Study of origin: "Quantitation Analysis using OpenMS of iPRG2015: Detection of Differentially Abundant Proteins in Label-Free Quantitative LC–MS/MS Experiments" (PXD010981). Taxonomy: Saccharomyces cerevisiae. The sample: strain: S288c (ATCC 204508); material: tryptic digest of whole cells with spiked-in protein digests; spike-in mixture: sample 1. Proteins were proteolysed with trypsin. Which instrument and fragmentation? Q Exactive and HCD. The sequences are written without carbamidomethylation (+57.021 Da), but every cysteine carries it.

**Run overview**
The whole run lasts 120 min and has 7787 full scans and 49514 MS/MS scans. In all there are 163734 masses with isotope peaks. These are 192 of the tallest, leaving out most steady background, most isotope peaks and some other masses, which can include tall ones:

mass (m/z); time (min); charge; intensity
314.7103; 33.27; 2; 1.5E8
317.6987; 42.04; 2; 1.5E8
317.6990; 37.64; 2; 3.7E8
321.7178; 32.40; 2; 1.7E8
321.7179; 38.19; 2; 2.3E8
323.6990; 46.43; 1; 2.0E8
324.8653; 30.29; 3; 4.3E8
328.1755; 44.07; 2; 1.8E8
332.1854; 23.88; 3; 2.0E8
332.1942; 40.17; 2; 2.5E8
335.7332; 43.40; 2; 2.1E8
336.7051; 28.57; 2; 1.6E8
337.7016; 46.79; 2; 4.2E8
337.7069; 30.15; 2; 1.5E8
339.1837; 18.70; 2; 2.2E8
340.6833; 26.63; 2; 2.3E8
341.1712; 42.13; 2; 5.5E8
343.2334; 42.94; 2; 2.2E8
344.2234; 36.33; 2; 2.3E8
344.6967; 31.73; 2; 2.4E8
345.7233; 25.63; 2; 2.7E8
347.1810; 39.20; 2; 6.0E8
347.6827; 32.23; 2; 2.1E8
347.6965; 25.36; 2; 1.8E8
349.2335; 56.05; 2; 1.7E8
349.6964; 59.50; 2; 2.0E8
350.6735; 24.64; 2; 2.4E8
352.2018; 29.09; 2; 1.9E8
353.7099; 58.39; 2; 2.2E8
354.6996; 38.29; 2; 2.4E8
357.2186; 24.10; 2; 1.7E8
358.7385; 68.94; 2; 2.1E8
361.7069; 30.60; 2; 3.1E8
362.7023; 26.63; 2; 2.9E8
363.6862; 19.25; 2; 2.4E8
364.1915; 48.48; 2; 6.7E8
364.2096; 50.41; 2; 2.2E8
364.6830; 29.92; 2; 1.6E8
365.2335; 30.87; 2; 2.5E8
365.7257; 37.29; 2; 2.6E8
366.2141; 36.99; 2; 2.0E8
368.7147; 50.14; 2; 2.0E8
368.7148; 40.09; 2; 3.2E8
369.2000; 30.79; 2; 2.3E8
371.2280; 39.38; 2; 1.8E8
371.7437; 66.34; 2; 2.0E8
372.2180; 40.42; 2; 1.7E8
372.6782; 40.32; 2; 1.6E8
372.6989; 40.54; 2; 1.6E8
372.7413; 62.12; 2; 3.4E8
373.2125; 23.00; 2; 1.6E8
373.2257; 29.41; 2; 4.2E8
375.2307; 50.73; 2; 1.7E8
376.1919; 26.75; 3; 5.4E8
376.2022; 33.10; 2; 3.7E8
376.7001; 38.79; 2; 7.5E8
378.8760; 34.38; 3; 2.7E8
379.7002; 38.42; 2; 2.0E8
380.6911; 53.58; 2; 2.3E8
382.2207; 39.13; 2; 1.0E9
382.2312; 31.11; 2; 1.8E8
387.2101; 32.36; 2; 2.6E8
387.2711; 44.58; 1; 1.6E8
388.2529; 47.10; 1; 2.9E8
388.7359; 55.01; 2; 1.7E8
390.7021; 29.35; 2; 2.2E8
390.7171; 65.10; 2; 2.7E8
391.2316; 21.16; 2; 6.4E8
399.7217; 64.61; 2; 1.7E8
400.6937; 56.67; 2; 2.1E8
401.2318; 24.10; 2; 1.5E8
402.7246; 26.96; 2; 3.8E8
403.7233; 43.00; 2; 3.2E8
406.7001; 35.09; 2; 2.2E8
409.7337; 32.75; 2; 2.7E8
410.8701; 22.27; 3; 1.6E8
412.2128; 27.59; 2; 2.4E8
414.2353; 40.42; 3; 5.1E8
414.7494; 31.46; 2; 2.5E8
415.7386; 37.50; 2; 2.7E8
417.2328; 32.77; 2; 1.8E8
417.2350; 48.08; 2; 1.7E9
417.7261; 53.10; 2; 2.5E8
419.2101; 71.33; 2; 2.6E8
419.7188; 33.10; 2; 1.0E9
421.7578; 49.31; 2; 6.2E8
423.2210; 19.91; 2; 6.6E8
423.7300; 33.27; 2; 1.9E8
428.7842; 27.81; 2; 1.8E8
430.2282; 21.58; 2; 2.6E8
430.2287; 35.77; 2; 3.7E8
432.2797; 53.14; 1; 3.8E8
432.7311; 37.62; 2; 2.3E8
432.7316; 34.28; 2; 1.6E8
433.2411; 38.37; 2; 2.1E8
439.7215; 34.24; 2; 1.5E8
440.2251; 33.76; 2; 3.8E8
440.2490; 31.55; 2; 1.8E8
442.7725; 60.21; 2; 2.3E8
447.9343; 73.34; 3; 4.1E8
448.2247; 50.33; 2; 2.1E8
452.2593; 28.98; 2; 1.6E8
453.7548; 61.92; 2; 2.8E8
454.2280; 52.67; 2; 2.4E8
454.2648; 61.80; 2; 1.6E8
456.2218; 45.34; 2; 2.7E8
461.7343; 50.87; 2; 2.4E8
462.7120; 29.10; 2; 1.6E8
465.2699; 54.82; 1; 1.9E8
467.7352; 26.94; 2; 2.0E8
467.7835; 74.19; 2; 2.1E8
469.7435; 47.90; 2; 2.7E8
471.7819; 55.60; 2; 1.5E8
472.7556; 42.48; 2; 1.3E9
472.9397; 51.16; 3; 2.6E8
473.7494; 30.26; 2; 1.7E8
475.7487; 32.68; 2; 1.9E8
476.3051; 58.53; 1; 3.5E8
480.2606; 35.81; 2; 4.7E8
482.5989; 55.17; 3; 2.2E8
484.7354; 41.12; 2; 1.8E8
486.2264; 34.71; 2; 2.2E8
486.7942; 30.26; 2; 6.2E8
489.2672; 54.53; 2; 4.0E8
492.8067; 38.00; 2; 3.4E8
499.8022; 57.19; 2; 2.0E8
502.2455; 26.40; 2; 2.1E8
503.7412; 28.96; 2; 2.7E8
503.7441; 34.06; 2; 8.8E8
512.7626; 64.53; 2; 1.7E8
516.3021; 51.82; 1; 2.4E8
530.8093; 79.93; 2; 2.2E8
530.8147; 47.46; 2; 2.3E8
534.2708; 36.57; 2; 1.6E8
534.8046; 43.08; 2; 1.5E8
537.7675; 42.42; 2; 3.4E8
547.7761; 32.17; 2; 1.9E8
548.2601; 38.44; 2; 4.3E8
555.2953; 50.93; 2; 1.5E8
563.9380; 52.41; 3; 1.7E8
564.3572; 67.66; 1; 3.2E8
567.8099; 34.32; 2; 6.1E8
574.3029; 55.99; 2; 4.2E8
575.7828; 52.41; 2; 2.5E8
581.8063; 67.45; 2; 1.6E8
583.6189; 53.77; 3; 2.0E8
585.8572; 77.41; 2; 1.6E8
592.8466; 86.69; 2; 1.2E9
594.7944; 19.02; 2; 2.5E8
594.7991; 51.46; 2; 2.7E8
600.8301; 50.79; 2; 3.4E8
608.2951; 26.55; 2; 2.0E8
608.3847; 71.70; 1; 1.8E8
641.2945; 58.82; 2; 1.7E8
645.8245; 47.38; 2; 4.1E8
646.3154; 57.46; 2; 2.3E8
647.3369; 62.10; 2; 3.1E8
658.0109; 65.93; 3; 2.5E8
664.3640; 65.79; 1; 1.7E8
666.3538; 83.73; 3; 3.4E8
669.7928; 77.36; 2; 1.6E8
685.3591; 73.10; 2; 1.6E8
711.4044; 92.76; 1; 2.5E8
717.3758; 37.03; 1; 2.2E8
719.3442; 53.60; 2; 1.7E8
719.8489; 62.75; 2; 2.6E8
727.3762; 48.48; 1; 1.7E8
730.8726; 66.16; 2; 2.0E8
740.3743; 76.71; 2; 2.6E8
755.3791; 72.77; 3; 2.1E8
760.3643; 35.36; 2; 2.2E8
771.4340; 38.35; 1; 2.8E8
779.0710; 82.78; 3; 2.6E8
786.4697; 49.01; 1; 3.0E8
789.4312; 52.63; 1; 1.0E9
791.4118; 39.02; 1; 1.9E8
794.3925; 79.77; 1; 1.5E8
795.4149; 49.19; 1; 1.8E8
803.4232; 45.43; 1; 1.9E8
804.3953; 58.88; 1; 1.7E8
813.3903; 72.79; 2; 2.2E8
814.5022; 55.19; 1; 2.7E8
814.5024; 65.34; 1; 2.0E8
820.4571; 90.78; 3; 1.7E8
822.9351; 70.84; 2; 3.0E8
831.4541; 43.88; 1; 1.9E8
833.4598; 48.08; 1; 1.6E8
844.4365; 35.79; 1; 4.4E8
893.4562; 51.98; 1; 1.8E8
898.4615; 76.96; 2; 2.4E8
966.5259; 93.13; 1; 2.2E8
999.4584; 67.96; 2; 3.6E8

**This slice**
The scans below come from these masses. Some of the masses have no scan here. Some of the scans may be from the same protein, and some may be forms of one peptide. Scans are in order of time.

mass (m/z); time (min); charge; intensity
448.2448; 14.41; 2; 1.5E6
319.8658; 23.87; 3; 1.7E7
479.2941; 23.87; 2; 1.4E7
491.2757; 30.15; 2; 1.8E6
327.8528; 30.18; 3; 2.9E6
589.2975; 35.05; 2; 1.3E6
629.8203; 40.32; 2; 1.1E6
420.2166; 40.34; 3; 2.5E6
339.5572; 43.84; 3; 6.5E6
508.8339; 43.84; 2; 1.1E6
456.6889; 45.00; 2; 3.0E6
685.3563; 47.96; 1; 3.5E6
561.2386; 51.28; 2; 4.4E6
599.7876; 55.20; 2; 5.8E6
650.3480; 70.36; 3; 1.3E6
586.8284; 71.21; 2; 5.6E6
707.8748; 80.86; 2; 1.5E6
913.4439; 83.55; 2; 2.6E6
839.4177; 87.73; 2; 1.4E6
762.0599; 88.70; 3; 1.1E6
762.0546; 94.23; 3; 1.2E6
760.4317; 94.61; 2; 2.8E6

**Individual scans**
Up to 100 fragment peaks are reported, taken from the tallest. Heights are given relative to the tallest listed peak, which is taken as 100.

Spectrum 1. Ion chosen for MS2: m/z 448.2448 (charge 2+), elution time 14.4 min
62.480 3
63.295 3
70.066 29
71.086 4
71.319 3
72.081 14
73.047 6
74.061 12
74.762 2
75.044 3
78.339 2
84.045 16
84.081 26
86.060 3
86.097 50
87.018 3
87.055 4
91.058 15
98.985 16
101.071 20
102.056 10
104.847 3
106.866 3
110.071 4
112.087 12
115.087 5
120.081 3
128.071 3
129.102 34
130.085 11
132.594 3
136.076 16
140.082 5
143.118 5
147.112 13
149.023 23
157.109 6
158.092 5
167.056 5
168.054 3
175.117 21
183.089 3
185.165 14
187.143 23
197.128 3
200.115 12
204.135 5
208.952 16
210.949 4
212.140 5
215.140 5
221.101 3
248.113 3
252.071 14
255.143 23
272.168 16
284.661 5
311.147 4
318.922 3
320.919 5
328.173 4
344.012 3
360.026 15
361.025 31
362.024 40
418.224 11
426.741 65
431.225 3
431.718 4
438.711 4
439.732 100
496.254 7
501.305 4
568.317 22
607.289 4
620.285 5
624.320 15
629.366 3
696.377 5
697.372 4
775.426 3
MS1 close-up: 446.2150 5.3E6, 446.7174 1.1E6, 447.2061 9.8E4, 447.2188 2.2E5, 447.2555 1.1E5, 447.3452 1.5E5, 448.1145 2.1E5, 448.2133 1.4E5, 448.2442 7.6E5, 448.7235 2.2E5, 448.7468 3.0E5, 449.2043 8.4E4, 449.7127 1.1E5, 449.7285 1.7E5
Leading candidate: (carb)-RQPAQPR (confidence 0.80); something else (confidence 0.20)
Identified fragments: 70.07: imm. P | 84.05: imm. Q-NH3 | 101.07: imm. Q | 112.09: imm. R-NH3 | 157.11: y1-H2O+ | 158.09: y1-NH3+ | 175.12: y1+ | 200.12: b1+ | 255.14: y2-NH3+ | 272.17: y2+ | 284.66: y5++ | 311.15: b2-NH3+ | 328.17: b2+ | 439.73: parent-NH3++ | 496.25: b4+ | 568.32: y5+ | 607.29: b5-NH3+ | 624.32: b5+ | 696.38: y6+

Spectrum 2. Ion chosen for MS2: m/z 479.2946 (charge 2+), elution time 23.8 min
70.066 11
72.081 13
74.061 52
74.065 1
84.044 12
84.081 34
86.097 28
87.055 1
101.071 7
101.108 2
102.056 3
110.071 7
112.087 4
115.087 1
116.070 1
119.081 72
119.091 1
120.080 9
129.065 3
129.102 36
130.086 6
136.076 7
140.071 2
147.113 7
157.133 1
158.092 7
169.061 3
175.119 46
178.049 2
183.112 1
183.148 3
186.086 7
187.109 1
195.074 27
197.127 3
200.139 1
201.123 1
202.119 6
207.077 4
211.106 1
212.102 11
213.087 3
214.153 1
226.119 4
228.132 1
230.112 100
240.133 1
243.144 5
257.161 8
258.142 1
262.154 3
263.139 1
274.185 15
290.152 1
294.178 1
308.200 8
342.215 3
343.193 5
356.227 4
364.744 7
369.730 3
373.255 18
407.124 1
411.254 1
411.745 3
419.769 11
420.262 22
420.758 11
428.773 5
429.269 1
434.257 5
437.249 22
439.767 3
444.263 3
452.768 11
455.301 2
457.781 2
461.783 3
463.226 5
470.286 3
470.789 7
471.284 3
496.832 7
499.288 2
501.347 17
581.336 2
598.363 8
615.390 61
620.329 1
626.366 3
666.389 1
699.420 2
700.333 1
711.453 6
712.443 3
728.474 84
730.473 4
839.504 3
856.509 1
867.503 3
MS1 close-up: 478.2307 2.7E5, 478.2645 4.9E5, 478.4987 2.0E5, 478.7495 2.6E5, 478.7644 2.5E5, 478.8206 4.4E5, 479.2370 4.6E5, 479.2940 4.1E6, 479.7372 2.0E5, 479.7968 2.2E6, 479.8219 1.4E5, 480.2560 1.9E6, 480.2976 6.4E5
Leading candidate: TQINKVVR (confidence 0.99)
Identified fragments: 72.08: imm. V | 74.06: a1+ | 84.04: imm. Q-NH3 | 84.08: imm. K-NH3 | 86.10: imm. L/I | 87.06: imm. N | 101.07: imm. Q | 101.11: imm. K | 112.09: imm. R-NH3 | 158.09: y1-NH3+ | 175.12: y1+ | 200.14: int(IN-CO) | 202.12: a2+ | 212.10: b2-H2O+ | 213.09: b2-NH3+ | 228.13: int(IN) | 230.11: b2+ | 243.14: int(NK) | 257.16: y2-NH3+ | 274.19: y2+ | 308.20: y5++ | 343.19: b3+ | 356.23: y3-NH3+ | 364.74: y6++ | 373.26: y3+ | 420.26: y7-NH3++ | 428.77: y7++ | 470.29: parent-H2O++ | 470.79: parent-NH3++ | 501.35: y4+ | 598.36: y5-NH3+ | 615.39: y5+ | 666.39: b6-H2O+ | 711.45: y6-NH3+ | 728.47: y6+ | 839.50: y7-NH3+

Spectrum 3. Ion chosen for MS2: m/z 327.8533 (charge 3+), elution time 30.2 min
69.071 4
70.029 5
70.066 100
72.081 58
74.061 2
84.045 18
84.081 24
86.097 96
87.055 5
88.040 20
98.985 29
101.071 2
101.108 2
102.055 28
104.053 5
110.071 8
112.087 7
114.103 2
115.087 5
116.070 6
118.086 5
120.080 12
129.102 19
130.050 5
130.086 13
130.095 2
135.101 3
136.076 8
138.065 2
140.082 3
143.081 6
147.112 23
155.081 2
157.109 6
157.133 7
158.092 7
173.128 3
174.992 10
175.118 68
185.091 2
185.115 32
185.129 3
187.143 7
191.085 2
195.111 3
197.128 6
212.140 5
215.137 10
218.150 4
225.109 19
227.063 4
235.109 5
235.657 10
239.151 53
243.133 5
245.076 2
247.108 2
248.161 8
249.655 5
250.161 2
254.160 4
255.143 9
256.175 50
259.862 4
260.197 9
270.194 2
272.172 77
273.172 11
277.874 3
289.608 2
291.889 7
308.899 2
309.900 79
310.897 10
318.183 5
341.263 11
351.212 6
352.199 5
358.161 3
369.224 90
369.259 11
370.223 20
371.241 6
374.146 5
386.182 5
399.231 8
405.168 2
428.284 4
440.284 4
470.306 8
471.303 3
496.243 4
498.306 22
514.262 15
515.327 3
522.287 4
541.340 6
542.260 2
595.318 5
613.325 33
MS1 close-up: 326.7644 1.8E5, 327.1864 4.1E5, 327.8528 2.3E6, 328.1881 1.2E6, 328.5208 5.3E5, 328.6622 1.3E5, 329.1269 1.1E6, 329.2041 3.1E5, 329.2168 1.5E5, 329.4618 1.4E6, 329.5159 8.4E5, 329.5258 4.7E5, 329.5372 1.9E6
Leading candidate: VRIEDPPR (confidence 0.99)
Identified fragments: 70.07: imm. P | 72.08: imm. V | 84.05: imm. E-H2O | 86.10: imm. L/I | 88.04: imm. D | 102.06: imm. E | 112.09: imm. R-NH3 | 120.08: b2-NH3++ | 157.11: y1-H2O+ | 158.09: y1-NH3+ | 175.12: y1+ | 185.12: y3++ | 195.11: int(PP) | 215.14: int(IE-CO) | 227.06: int(ED-H2O) | 239.15: b2-NH3+ | 243.13: int(IE) | 245.08: int(ED) | 249.66: b4++ | 254.16: y2-H2O+ | 255.14: y2-NH3+ | 256.18: b2+ | 272.17: y2+ | 341.26: a3+ | 351.21: y3-H2O+ | 352.20: y3-NH3+ | 358.16: int(IED) | 369.22: y3+ | 369.26: b3+ | 399.23: int(RIE) | 470.31: a4+ | 498.31: b4+ | 514.26: int(RIED) | 595.32: b5-H2O+ | 613.33: b5+

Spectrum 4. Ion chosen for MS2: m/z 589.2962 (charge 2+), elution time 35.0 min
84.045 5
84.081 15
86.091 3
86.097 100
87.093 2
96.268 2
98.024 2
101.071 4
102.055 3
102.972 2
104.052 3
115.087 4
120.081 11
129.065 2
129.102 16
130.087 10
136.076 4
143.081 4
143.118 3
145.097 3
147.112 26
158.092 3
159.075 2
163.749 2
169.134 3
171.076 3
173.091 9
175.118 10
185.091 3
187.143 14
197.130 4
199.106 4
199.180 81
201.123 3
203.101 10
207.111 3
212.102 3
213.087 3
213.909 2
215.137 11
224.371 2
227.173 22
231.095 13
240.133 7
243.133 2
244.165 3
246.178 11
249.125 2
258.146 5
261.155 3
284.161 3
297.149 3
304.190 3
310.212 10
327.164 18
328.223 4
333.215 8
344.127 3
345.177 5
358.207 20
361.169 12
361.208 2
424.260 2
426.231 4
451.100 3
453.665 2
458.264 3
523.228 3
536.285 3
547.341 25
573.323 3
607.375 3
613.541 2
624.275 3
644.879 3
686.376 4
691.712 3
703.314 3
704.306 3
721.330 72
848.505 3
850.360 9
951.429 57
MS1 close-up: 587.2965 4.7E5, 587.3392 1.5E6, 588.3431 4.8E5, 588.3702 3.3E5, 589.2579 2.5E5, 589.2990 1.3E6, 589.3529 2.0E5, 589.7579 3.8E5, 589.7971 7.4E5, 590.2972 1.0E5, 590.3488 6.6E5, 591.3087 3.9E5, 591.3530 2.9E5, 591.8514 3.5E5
Leading candidate: IITEPTSTCR (confidence 0.99)
Identified fragments: 84.05: imm. E-H2O | 86.10: imm. L/I | 102.06: imm. E | 158.09: y1-NH3+ | 175.12: y1+ | 187.14: int(IT-CO) | 197.13: int(IT-H2O) | 199.11: int(PT) | 199.18: a2+ | 203.10: int(TE-CO) | 213.09: int(TE-H2O) | 215.14: int(IT) | 227.17: b2+ | 231.10: int(TE) | 310.21: b3-H2O+ | 328.22: b3+ | 361.17: y6++ | 523.23: y4+ | 624.28: y5+ | 703.31: y6-H2O+ | 704.31: y6-NH3+ | 721.33: y6+ | 850.36: y7+ | 951.43: y8+

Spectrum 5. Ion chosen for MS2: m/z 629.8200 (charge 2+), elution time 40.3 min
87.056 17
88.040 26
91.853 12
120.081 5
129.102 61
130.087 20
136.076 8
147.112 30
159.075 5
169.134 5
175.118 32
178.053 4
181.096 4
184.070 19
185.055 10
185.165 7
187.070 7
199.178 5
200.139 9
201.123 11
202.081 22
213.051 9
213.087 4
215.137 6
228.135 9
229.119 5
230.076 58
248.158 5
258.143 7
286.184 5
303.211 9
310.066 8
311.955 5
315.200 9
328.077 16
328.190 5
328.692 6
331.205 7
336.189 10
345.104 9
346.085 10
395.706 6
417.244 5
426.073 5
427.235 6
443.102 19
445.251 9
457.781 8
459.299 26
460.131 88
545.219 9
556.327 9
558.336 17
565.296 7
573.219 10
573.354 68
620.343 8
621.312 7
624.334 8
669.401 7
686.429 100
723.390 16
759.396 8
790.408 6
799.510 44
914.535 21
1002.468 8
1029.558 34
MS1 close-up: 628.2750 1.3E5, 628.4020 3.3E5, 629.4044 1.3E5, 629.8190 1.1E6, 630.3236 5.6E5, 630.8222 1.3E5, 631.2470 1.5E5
Leading candidate: NDDDIINGVRK (confidence 0.99)
Identified fragments: 87.06: a1+ | 88.04: imm. D | 129.10: y1-H2O+ | 130.09: y1-NH3+ | 147.11: y1+ | 200.14: int(IN-CO) | 201.12: int(DI-CO) | 202.08: a2+ | 213.05: b2-NH3+ | 228.14: int(IN) | 229.12: int(DI) | 230.08: b2+ | 286.18: y2-NH3+ | 303.21: y2+ | 328.08: b3-NH3+ | 345.10: b3+ | 346.09: int(DDD) | 443.10: b4-NH3+ | 457.78: y8++ | 459.30: y4+ | 460.13: b4+ | 545.22: a5+ | 556.33: y5-NH3+ | 573.22: b5+ | 573.35: y5+ | 621.31: parent-NH3++ | 669.40: y6-NH3+ | 686.43: y6+ | 799.51: y7+ | 914.54: y8+ | 1029.56: y9+

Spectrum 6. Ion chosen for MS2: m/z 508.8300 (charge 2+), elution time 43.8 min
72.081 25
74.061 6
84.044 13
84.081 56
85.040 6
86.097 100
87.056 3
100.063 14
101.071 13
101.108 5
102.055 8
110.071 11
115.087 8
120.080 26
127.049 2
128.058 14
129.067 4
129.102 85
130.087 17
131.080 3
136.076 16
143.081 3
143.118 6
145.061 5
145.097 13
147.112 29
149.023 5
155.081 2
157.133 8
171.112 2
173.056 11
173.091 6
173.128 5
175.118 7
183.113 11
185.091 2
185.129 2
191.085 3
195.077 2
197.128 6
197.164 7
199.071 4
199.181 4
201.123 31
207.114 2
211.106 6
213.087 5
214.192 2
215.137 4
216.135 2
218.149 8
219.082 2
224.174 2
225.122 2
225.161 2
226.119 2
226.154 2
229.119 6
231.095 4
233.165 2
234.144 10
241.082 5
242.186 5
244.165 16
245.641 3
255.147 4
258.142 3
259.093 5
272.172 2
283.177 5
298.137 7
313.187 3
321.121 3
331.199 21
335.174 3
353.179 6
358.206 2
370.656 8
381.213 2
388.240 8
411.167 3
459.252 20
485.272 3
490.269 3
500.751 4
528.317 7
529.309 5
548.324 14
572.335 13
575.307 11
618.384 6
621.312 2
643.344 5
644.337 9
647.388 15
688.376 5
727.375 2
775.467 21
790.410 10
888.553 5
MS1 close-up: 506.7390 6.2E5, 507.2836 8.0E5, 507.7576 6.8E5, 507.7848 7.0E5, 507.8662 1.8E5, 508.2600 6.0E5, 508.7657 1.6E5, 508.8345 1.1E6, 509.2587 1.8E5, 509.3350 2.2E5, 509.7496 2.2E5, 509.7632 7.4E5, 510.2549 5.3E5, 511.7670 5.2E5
Leading candidate: KIKVYLPR (confidence 0.90)
Identified fragments: 72.08: imm. V | 84.08: imm. K-NH3 | 86.10: imm. L/I | 101.11: a1+ | 136.08: imm. Y | 175.12: y1+ | 214.19: a2+ | 224.17: b2-H2O+ | 225.16: b2-NH3+ | 242.19: b2+ | 255.15: y2-NH3+ | 272.17: y2+ | 388.24: y6++ | 548.32: y4+ | 647.39: y5+ | 775.47: y6+ | 888.55: y7+

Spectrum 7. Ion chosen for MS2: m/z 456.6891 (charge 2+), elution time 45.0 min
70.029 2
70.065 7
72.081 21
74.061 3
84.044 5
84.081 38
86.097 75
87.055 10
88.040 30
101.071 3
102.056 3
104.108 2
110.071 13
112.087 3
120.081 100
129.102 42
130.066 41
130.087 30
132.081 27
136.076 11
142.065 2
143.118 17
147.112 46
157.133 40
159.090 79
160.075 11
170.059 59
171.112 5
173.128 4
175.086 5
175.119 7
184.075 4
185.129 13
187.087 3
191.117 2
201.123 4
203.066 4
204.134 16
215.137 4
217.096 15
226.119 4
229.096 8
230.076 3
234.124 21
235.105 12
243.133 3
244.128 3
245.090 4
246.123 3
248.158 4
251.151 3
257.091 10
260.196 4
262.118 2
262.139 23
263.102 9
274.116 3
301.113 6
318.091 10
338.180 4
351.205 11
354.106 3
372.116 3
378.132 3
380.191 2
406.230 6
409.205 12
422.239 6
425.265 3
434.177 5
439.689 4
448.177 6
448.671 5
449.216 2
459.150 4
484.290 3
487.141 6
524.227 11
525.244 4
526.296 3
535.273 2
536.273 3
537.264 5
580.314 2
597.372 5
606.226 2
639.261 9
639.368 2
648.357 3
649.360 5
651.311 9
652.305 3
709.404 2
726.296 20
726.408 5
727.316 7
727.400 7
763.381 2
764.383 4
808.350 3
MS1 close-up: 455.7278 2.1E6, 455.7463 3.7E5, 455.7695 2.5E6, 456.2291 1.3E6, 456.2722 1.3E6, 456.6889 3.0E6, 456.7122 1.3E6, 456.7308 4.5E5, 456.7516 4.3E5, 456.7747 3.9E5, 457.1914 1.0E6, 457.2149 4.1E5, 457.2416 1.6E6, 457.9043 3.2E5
Leading candidate: WSDDFDK (confidence 0.99)
Identified fragments: 84.08: imm. K-NH3 | 88.04: imm. D | 120.08: imm. F | 129.10: y1-H2O+ | 130.09: y1-NH3+ | 147.11: y1+ | 159.09: imm. W | 244.13: y2-H2O+ | 246.12: a2+ | 262.14: y2+ | 274.12: b2+ | 318.09: int(SDD) | 409.21: y3+ | 448.18: parent-NH3++ | 524.23: y4+ | 639.26: y5+ | 726.30: y6+
Another precursor seems to contribute: FDLEGTTK, charge 2, m/z 455.73; its peaks: 248.16: y2+ | 263.10: b2+ | 406.23: y4+ | 535.27: y5+ | 648.36: y6+ | 763.38: y7+

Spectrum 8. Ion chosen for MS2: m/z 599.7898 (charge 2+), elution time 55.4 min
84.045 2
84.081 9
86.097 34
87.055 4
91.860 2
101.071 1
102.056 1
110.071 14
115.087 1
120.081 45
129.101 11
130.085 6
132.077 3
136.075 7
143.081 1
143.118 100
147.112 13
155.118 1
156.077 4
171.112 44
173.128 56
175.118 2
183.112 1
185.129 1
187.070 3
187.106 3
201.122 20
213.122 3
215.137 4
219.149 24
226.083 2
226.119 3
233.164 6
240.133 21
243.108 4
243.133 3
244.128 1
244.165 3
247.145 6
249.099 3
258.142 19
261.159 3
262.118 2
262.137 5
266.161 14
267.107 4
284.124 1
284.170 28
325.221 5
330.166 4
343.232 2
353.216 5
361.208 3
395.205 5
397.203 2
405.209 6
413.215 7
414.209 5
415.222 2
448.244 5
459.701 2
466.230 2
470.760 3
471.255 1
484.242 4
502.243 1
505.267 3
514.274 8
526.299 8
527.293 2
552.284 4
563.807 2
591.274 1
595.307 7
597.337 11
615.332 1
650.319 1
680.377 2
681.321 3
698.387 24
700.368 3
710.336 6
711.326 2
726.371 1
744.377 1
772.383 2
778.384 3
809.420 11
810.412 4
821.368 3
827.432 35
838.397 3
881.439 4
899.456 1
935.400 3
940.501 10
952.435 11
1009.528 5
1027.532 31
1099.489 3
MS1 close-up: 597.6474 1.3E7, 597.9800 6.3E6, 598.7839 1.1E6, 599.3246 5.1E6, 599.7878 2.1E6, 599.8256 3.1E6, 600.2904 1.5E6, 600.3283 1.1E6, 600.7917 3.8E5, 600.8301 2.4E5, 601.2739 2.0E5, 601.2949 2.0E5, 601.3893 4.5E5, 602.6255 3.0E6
Leading candidate: VFNQDFSVDK (confidence 0.99)
Identified fragments: 84.05: imm. Q-NH3 | 84.08: imm. K-NH3 | 87.06: imm. N | 101.07: imm. Q | 120.08: imm. F | 129.10: y1-H2O+ | 130.09: y1-NH3+ | 147.11: y1+ | 219.15: a2+ | 244.13: y2-H2O+ | 247.15: b2+ | 262.14: y2+ | 361.21: y3+ | 448.24: y4+ | 591.27: parent-NH3++ | 595.31: y5+ | 710.34: y6+ | 821.37: y7-NH3+ | 838.40: y7+ | 935.40: y8-NH3+ | 952.44: y8+ | 1099.49: y9+

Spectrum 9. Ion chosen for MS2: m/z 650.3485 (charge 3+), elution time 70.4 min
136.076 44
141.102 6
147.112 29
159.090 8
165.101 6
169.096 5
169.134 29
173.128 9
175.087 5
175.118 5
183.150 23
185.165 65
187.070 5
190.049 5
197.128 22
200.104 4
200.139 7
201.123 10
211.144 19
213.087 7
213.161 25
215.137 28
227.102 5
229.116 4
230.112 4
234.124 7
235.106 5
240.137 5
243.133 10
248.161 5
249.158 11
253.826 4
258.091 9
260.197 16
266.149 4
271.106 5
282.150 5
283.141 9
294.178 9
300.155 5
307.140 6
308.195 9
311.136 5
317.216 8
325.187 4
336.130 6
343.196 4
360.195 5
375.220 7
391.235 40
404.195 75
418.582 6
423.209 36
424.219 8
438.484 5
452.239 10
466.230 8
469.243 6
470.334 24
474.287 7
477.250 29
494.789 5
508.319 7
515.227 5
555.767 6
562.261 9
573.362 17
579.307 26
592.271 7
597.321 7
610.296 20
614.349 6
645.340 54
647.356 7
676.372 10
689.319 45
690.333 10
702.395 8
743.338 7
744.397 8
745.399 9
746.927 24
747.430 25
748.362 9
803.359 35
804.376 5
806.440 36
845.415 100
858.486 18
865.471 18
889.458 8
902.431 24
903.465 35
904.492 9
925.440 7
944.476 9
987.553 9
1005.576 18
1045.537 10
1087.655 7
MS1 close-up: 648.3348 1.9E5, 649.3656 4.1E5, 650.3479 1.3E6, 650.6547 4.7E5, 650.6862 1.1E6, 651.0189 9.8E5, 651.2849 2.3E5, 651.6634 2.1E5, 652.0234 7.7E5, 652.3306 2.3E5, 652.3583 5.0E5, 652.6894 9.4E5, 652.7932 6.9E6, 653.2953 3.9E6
Leading candidate: EKEPLPPITVPVSSAPCK (confidence 0.99)
Identified fragments: 147.11: y1+ | 240.14: b2-H2O+ | 307.14: y2+ | 308.20: int(PLP) | 404.20: y3+ | 423.21: y8++ | 466.23: b4-H2O+ | 562.26: y5+ | 579.31: b5-H2O+ | 597.32: b5+ | 676.37: b6-H2O+ | 748.36: y7+ | 845.42: y8+ | 904.49: b8+ | 944.48: y9+ | 987.55: b9-H2O+ | 1005.58: b9+ | 1045.54: y10+

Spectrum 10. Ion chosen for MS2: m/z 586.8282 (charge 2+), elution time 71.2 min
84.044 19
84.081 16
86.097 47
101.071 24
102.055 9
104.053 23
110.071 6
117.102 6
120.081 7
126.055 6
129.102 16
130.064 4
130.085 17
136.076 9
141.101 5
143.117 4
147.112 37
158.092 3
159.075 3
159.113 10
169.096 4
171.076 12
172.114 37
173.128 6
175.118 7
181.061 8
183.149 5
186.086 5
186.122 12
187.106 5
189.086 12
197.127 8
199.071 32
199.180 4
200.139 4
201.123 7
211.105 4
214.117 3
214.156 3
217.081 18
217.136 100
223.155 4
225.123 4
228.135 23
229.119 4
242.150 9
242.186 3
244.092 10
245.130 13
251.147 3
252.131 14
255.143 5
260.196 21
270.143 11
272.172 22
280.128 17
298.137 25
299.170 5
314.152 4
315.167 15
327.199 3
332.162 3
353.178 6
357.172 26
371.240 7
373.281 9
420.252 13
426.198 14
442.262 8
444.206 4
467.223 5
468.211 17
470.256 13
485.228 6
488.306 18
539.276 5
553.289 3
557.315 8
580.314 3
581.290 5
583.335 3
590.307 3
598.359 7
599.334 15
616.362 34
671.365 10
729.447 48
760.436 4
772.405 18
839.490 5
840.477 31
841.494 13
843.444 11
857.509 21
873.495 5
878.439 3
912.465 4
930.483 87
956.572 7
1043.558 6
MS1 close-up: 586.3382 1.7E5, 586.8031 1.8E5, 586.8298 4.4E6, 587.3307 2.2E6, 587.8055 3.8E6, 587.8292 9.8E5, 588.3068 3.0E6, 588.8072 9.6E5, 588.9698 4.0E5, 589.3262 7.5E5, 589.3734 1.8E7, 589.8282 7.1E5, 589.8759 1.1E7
Leading candidate: ESVQIQDIIK (confidence 0.99)
Identified fragments: 84.04: imm. E-H2O | 84.08: imm. K-NH3 | 86.10: imm. L/I | 101.07: imm. Q | 102.06: a1+ | 129.10: y1-H2O+ | 130.09: y1-NH3+ | 147.11: y1+ | 189.09: a2+ | 199.07: b2-H2O+ | 217.08: b2+ | 242.19: y2-H2O+ | 260.20: y2+ | 298.14: b3-H2O+ | 315.17: int(SVQ) | 373.28: y3+ | 420.25: y7-H2O++ | 426.20: b4-H2O+ | 444.21: b4+ | 470.26: int(IQDI) | 488.31: y4+ | 539.28: b5-H2O+ | 598.36: y5-H2O+ | 599.33: y5-NH3+ | 616.36: y5+ | 729.45: y6+ | 839.49: y7-H2O+ | 840.48: y7-NH3+ | 857.51: y7+ | 956.57: y8+

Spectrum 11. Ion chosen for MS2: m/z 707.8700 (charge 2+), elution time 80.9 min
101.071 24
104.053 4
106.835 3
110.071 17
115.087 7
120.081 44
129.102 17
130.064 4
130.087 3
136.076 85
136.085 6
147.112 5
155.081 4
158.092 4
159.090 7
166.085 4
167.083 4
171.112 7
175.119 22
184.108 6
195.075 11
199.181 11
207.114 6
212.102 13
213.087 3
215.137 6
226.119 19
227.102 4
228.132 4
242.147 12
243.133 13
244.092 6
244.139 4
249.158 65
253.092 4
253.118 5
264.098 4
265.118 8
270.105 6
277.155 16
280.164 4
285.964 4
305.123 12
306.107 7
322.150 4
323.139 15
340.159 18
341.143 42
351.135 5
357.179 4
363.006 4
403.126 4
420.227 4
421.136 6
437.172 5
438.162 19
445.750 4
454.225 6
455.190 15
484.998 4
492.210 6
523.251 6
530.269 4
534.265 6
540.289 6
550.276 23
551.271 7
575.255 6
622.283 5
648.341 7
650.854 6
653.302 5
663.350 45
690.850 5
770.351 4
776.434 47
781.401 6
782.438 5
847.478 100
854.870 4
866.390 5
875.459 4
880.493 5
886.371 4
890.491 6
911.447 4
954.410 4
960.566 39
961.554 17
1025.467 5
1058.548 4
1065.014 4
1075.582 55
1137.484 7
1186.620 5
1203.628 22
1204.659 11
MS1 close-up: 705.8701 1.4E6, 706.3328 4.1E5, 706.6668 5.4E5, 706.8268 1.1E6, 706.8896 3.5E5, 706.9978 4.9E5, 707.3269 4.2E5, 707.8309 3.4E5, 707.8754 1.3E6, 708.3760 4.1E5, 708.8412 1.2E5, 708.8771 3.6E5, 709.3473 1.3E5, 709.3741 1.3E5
Leading candidate: NPQDIALLNNFR (confidence 0.90)
Identified fragments: 101.07: imm. Q | 120.08: imm. F | 158.09: y1-NH3+ | 175.12: y1+ | 184.11: a2+ | 195.08: b2-NH3+ | 212.10: b2+ | 226.12: int(PQ) | 228.13: int(LN) | 244.09: int(QD) | 322.15: b3-H2O+ | 323.14: b3-NH3+ | 340.16: b3+ | 341.14: int(PQD) | 437.17: b4-H2O+ | 438.16: b4-NH3+ | 454.23: int(PQDI) | 455.19: b4+ | 550.28: y4+ | 622.28: b6-NH3+ | 650.85: y11++ | 663.35: y5+ | 776.43: y6+ | 847.48: y7+ | 960.57: y8+ | 1058.55: y9-NH3+ | 1075.58: y9+ | 1186.62: y10-NH3+ | 1203.63: y10+

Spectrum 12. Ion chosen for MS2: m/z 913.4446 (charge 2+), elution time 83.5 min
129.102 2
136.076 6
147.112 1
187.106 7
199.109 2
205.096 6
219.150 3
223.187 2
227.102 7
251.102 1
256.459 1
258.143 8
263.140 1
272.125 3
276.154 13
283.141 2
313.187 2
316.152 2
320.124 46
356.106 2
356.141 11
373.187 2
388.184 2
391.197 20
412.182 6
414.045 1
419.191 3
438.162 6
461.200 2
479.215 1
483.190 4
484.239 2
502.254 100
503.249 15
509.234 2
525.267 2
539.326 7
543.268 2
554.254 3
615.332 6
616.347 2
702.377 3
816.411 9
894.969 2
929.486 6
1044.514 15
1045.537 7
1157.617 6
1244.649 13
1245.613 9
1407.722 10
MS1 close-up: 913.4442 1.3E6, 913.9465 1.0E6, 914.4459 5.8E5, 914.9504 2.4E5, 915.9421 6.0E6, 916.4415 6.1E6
Leading candidate: FGDVYSIDINSIPEEK (confidence 0.99)
Identified fragments: 129.10: y1-H2O+ | 136.08: imm. Y | 147.11: y1+ | 199.11: int(PE-CO) | 205.10: b2+ | 227.10: int(PE) | 251.10: int(YS) | 258.14: y2-H2O+ | 263.14: int(VY) | 272.13: int(GDV) | 276.15: y2+ | 316.15: int(SID) | 320.12: b3+ | 391.20: a4+ | 419.19: b4+ | 479.22: int(YSID) | 484.24: y4-H2O+ | 502.25: y4+ | 615.33: y5+ | 702.38: y6+ | 816.41: y7+ | 929.49: y8+ | 1044.51: y9+ | 1157.62: y10+ | 1244.65: y11+ | 1407.72: y12+

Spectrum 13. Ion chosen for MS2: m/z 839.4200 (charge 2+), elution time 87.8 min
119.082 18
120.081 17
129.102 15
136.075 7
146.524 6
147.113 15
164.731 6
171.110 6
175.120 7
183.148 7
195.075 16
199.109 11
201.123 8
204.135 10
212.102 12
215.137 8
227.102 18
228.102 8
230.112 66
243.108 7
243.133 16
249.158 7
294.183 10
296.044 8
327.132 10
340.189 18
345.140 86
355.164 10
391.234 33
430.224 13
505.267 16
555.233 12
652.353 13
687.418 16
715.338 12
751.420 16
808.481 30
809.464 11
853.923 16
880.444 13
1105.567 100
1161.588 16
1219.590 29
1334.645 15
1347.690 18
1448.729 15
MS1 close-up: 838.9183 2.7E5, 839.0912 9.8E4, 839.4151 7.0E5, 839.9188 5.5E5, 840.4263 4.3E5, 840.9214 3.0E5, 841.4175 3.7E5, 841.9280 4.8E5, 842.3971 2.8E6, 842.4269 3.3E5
Leading candidate: TQDINPQEVFNPFK via the M+1 peak (confidence 0.99)
Identified fragments: 120.08: imm. F | 129.10: y1-H2O+ | 147.11: y1+ | 212.10: b2-H2O+ | 230.11: b2+ | 294.18: y2+ | 327.13: b3-H2O+ | 345.14: b3+ | 391.23: y3+ | 505.27: y4+ | 555.23: b5-NH3+ | 652.35: y5+ | 715.34: int(PQEVFN) | 751.42: y6+ | 880.44: y7+ | 1105.57: y9+ | 1219.59: y10+

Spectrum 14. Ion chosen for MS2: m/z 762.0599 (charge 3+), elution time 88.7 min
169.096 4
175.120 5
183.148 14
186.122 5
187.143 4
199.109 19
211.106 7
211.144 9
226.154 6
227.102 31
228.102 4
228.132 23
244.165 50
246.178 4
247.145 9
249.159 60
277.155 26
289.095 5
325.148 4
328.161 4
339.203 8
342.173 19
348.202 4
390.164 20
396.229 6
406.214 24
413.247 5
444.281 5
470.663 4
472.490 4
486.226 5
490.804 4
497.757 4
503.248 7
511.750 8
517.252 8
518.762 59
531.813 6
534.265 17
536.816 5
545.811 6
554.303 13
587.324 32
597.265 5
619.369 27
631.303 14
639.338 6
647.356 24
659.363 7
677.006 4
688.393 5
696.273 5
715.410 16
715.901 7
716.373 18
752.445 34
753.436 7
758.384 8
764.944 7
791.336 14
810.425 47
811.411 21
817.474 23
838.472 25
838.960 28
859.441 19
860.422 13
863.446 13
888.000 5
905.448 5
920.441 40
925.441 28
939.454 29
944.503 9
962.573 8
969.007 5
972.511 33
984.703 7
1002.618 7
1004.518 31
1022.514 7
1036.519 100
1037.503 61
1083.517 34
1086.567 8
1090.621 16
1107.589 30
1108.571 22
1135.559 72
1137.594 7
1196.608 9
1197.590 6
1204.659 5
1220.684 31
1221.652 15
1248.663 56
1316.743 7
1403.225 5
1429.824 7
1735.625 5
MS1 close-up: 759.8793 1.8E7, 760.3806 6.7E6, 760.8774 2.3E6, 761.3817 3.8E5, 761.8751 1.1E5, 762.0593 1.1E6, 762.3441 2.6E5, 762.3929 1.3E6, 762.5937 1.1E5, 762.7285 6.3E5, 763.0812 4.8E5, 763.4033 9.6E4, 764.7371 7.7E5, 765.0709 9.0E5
Leading candidate: LYAEERYPILPEYLQCVK (confidence 0.99)
Identified fragments: 246.18: y2+ | 249.16: a2+ | 277.16: b2+ | 390.16: int(PEY) | 406.21: y3+ | 503.25: int(LPEY) | 511.75: b8++ | 517.25: y4-NH3+ | 518.76: y8++ | 534.27: y4+ | 647.36: y5+ | 791.34: int(PEYLQC) | 810.43: y6+ | 925.44: b7+ | 939.45: y7+ | 969.01: y15++ | 1004.52: y16++ | 1022.51: b8+ | 1036.52: y8+ | 1107.59: a9+ | 1135.56: b9+ | 1248.66: b10+

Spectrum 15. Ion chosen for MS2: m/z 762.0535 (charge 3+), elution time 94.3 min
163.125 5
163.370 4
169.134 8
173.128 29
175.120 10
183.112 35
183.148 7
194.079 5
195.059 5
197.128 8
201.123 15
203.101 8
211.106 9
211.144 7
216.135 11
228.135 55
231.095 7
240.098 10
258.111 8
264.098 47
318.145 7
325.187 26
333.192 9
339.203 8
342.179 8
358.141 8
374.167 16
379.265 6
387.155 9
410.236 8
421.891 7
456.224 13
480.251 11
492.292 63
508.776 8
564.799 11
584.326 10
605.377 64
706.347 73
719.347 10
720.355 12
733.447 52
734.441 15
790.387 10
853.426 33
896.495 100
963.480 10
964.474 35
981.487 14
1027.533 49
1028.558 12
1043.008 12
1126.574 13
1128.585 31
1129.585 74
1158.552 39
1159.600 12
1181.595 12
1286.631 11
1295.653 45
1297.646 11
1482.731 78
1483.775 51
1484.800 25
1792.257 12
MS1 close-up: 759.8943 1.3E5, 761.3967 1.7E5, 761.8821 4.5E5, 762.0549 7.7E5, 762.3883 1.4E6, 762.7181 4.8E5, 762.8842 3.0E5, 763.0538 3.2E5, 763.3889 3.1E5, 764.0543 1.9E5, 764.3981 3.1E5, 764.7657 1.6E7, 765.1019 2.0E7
Leading candidate: VTEQESKPVQMMYQIGLFR (confidence 0.99)
Identified fragments: 173.13: a2+ | 175.12: y1+ | 183.11: b2-H2O+ | 201.12: b2+ | 325.19: int(PVQ) | 456.22: int(PVQM) | 492.29: y4+ | 605.38: y5+ | 896.50: y7+ | 981.49: b9-NH3+ | 1027.53: y8+ | 1126.57: b10+ | 1286.63: y10+ | 1482.73: y12+

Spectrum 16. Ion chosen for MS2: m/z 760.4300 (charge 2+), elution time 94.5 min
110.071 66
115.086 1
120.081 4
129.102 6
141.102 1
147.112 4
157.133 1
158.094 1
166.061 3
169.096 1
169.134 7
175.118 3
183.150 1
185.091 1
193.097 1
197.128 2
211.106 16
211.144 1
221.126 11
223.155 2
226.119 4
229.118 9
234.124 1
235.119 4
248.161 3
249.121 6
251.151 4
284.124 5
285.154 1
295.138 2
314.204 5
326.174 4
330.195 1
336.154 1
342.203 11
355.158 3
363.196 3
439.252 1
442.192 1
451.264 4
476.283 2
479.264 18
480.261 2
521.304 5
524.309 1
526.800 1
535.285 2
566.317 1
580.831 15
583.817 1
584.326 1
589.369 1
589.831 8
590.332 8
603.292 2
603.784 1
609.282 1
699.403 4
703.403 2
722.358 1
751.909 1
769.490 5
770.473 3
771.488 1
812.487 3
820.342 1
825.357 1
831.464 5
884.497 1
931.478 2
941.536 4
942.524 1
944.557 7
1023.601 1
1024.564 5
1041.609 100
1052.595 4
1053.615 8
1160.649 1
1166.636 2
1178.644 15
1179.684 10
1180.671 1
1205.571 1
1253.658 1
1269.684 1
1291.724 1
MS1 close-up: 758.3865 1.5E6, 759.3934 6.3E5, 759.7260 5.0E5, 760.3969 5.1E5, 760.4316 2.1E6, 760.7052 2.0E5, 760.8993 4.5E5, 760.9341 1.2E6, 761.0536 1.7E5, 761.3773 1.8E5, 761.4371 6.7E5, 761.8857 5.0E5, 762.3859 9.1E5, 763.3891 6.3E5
Leading candidate: (ac)-SVIHPLQNLLTSR (confidence 0.99)
Identified fragments: 110.07: imm. H | 158.09: y1-NH3+ | 175.12: y1+ | 183.15: int(PL-CO) | 211.11: b2-H2O+ | 211.14: int(PL) | 223.16: int(IH-CO) | 229.12: b2+ | 235.12: int(HP) | 251.15: int(IH) | 314.20: a3+ | 342.20: b3+ | 363.20: y3+ | 451.26: a4+ | 476.28: y4+ | 479.26: b4+ | 521.30: y9++ | 580.83: y10-H2O++ | 589.37: y5+ | 589.83: y10++ | 590.33: y10++ isotope | 703.40: y6+ | 751.91: parent-NH3++ | 831.46: y7+ | 944.56: y8+ | 1023.60: y9-H2O+ | 1024.56: y9-NH3+ | 1041.61: y9+ | 1160.65: y10-H2O+ | 1178.64: y10+ | 1291.72: y11+

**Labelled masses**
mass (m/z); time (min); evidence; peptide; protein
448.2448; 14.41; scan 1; (carb)-RQPAQPR (uncertain); RPL21A (or a close relative), if the peptide is right
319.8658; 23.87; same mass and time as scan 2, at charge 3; TQINKVVR; SERPINB14 of Gallus gallus, a contaminant
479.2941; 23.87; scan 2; TQINKVVR; SERPINB14 of Gallus gallus, a contaminant
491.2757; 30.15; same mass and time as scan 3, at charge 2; VRIEDPPR; ARP2
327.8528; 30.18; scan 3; VRIEDPPR; ARP2
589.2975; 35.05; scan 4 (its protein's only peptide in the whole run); IITEPTSTCR; TRS120 (rests on one peptide)
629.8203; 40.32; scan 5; NDDDIINGVRK; VAC8
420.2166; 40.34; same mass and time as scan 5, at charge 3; NDDDIINGVRK; VAC8
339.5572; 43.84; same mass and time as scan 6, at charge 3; KIKVYLPR; SERPINB14 of Gallus gallus, a contaminant
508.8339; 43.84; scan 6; KIKVYLPR; SERPINB14 of Gallus gallus, a contaminant
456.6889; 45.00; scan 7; WSDDFDK; TRM82
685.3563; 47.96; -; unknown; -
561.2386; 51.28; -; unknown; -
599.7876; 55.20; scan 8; VFNQDFSVDK; SLT2
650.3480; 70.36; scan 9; EKEPLPPITVPVSSAPCK; FDC1
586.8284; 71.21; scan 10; ESVQIQDIIK; GIM5
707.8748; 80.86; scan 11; NPQDIALLNNFR; DOT6
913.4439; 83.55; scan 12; FGDVYSIDINSIPEEK; TRM82
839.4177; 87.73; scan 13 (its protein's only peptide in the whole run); TQDINPQEVFNPFK via the M+1 peak; TRS120 (rests on one peptide)
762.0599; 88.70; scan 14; LYAEERYPILPEYLQCVK; SERPINB14 of Gallus gallus, a contaminant
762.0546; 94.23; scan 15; VTEQESKPVQMMYQIGLFR; SERPINB14 of Gallus gallus, a contaminant
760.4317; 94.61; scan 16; (ac)-SVIHPLQNLLTSR; TRM82

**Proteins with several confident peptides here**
- Scans 2, 6, 14 and 15: 4 peptides of Ovalbumin (SERPINB14, P01012, Gallus gallus), a common contaminant. These scans cover residues 52-59, 106-123, 201-219 and 278-285 of its 386 residues.
- Scans 4 and 13: 2 peptides of Trafficking protein particle complex II-specific subunit 120 (TRS120, Q04183). These scans cover residues 690-703 and 1192-1201 of its 1289 residues.
- Scans 7, 12 and 16: 3 peptides of tRNA (guanine-N(7)-)-methyltransferase non-catalytic subunit TRM82 (TRM82, Q03774). These scans cover residues 2-14, 44-50 and 170-185 of its 444 residues.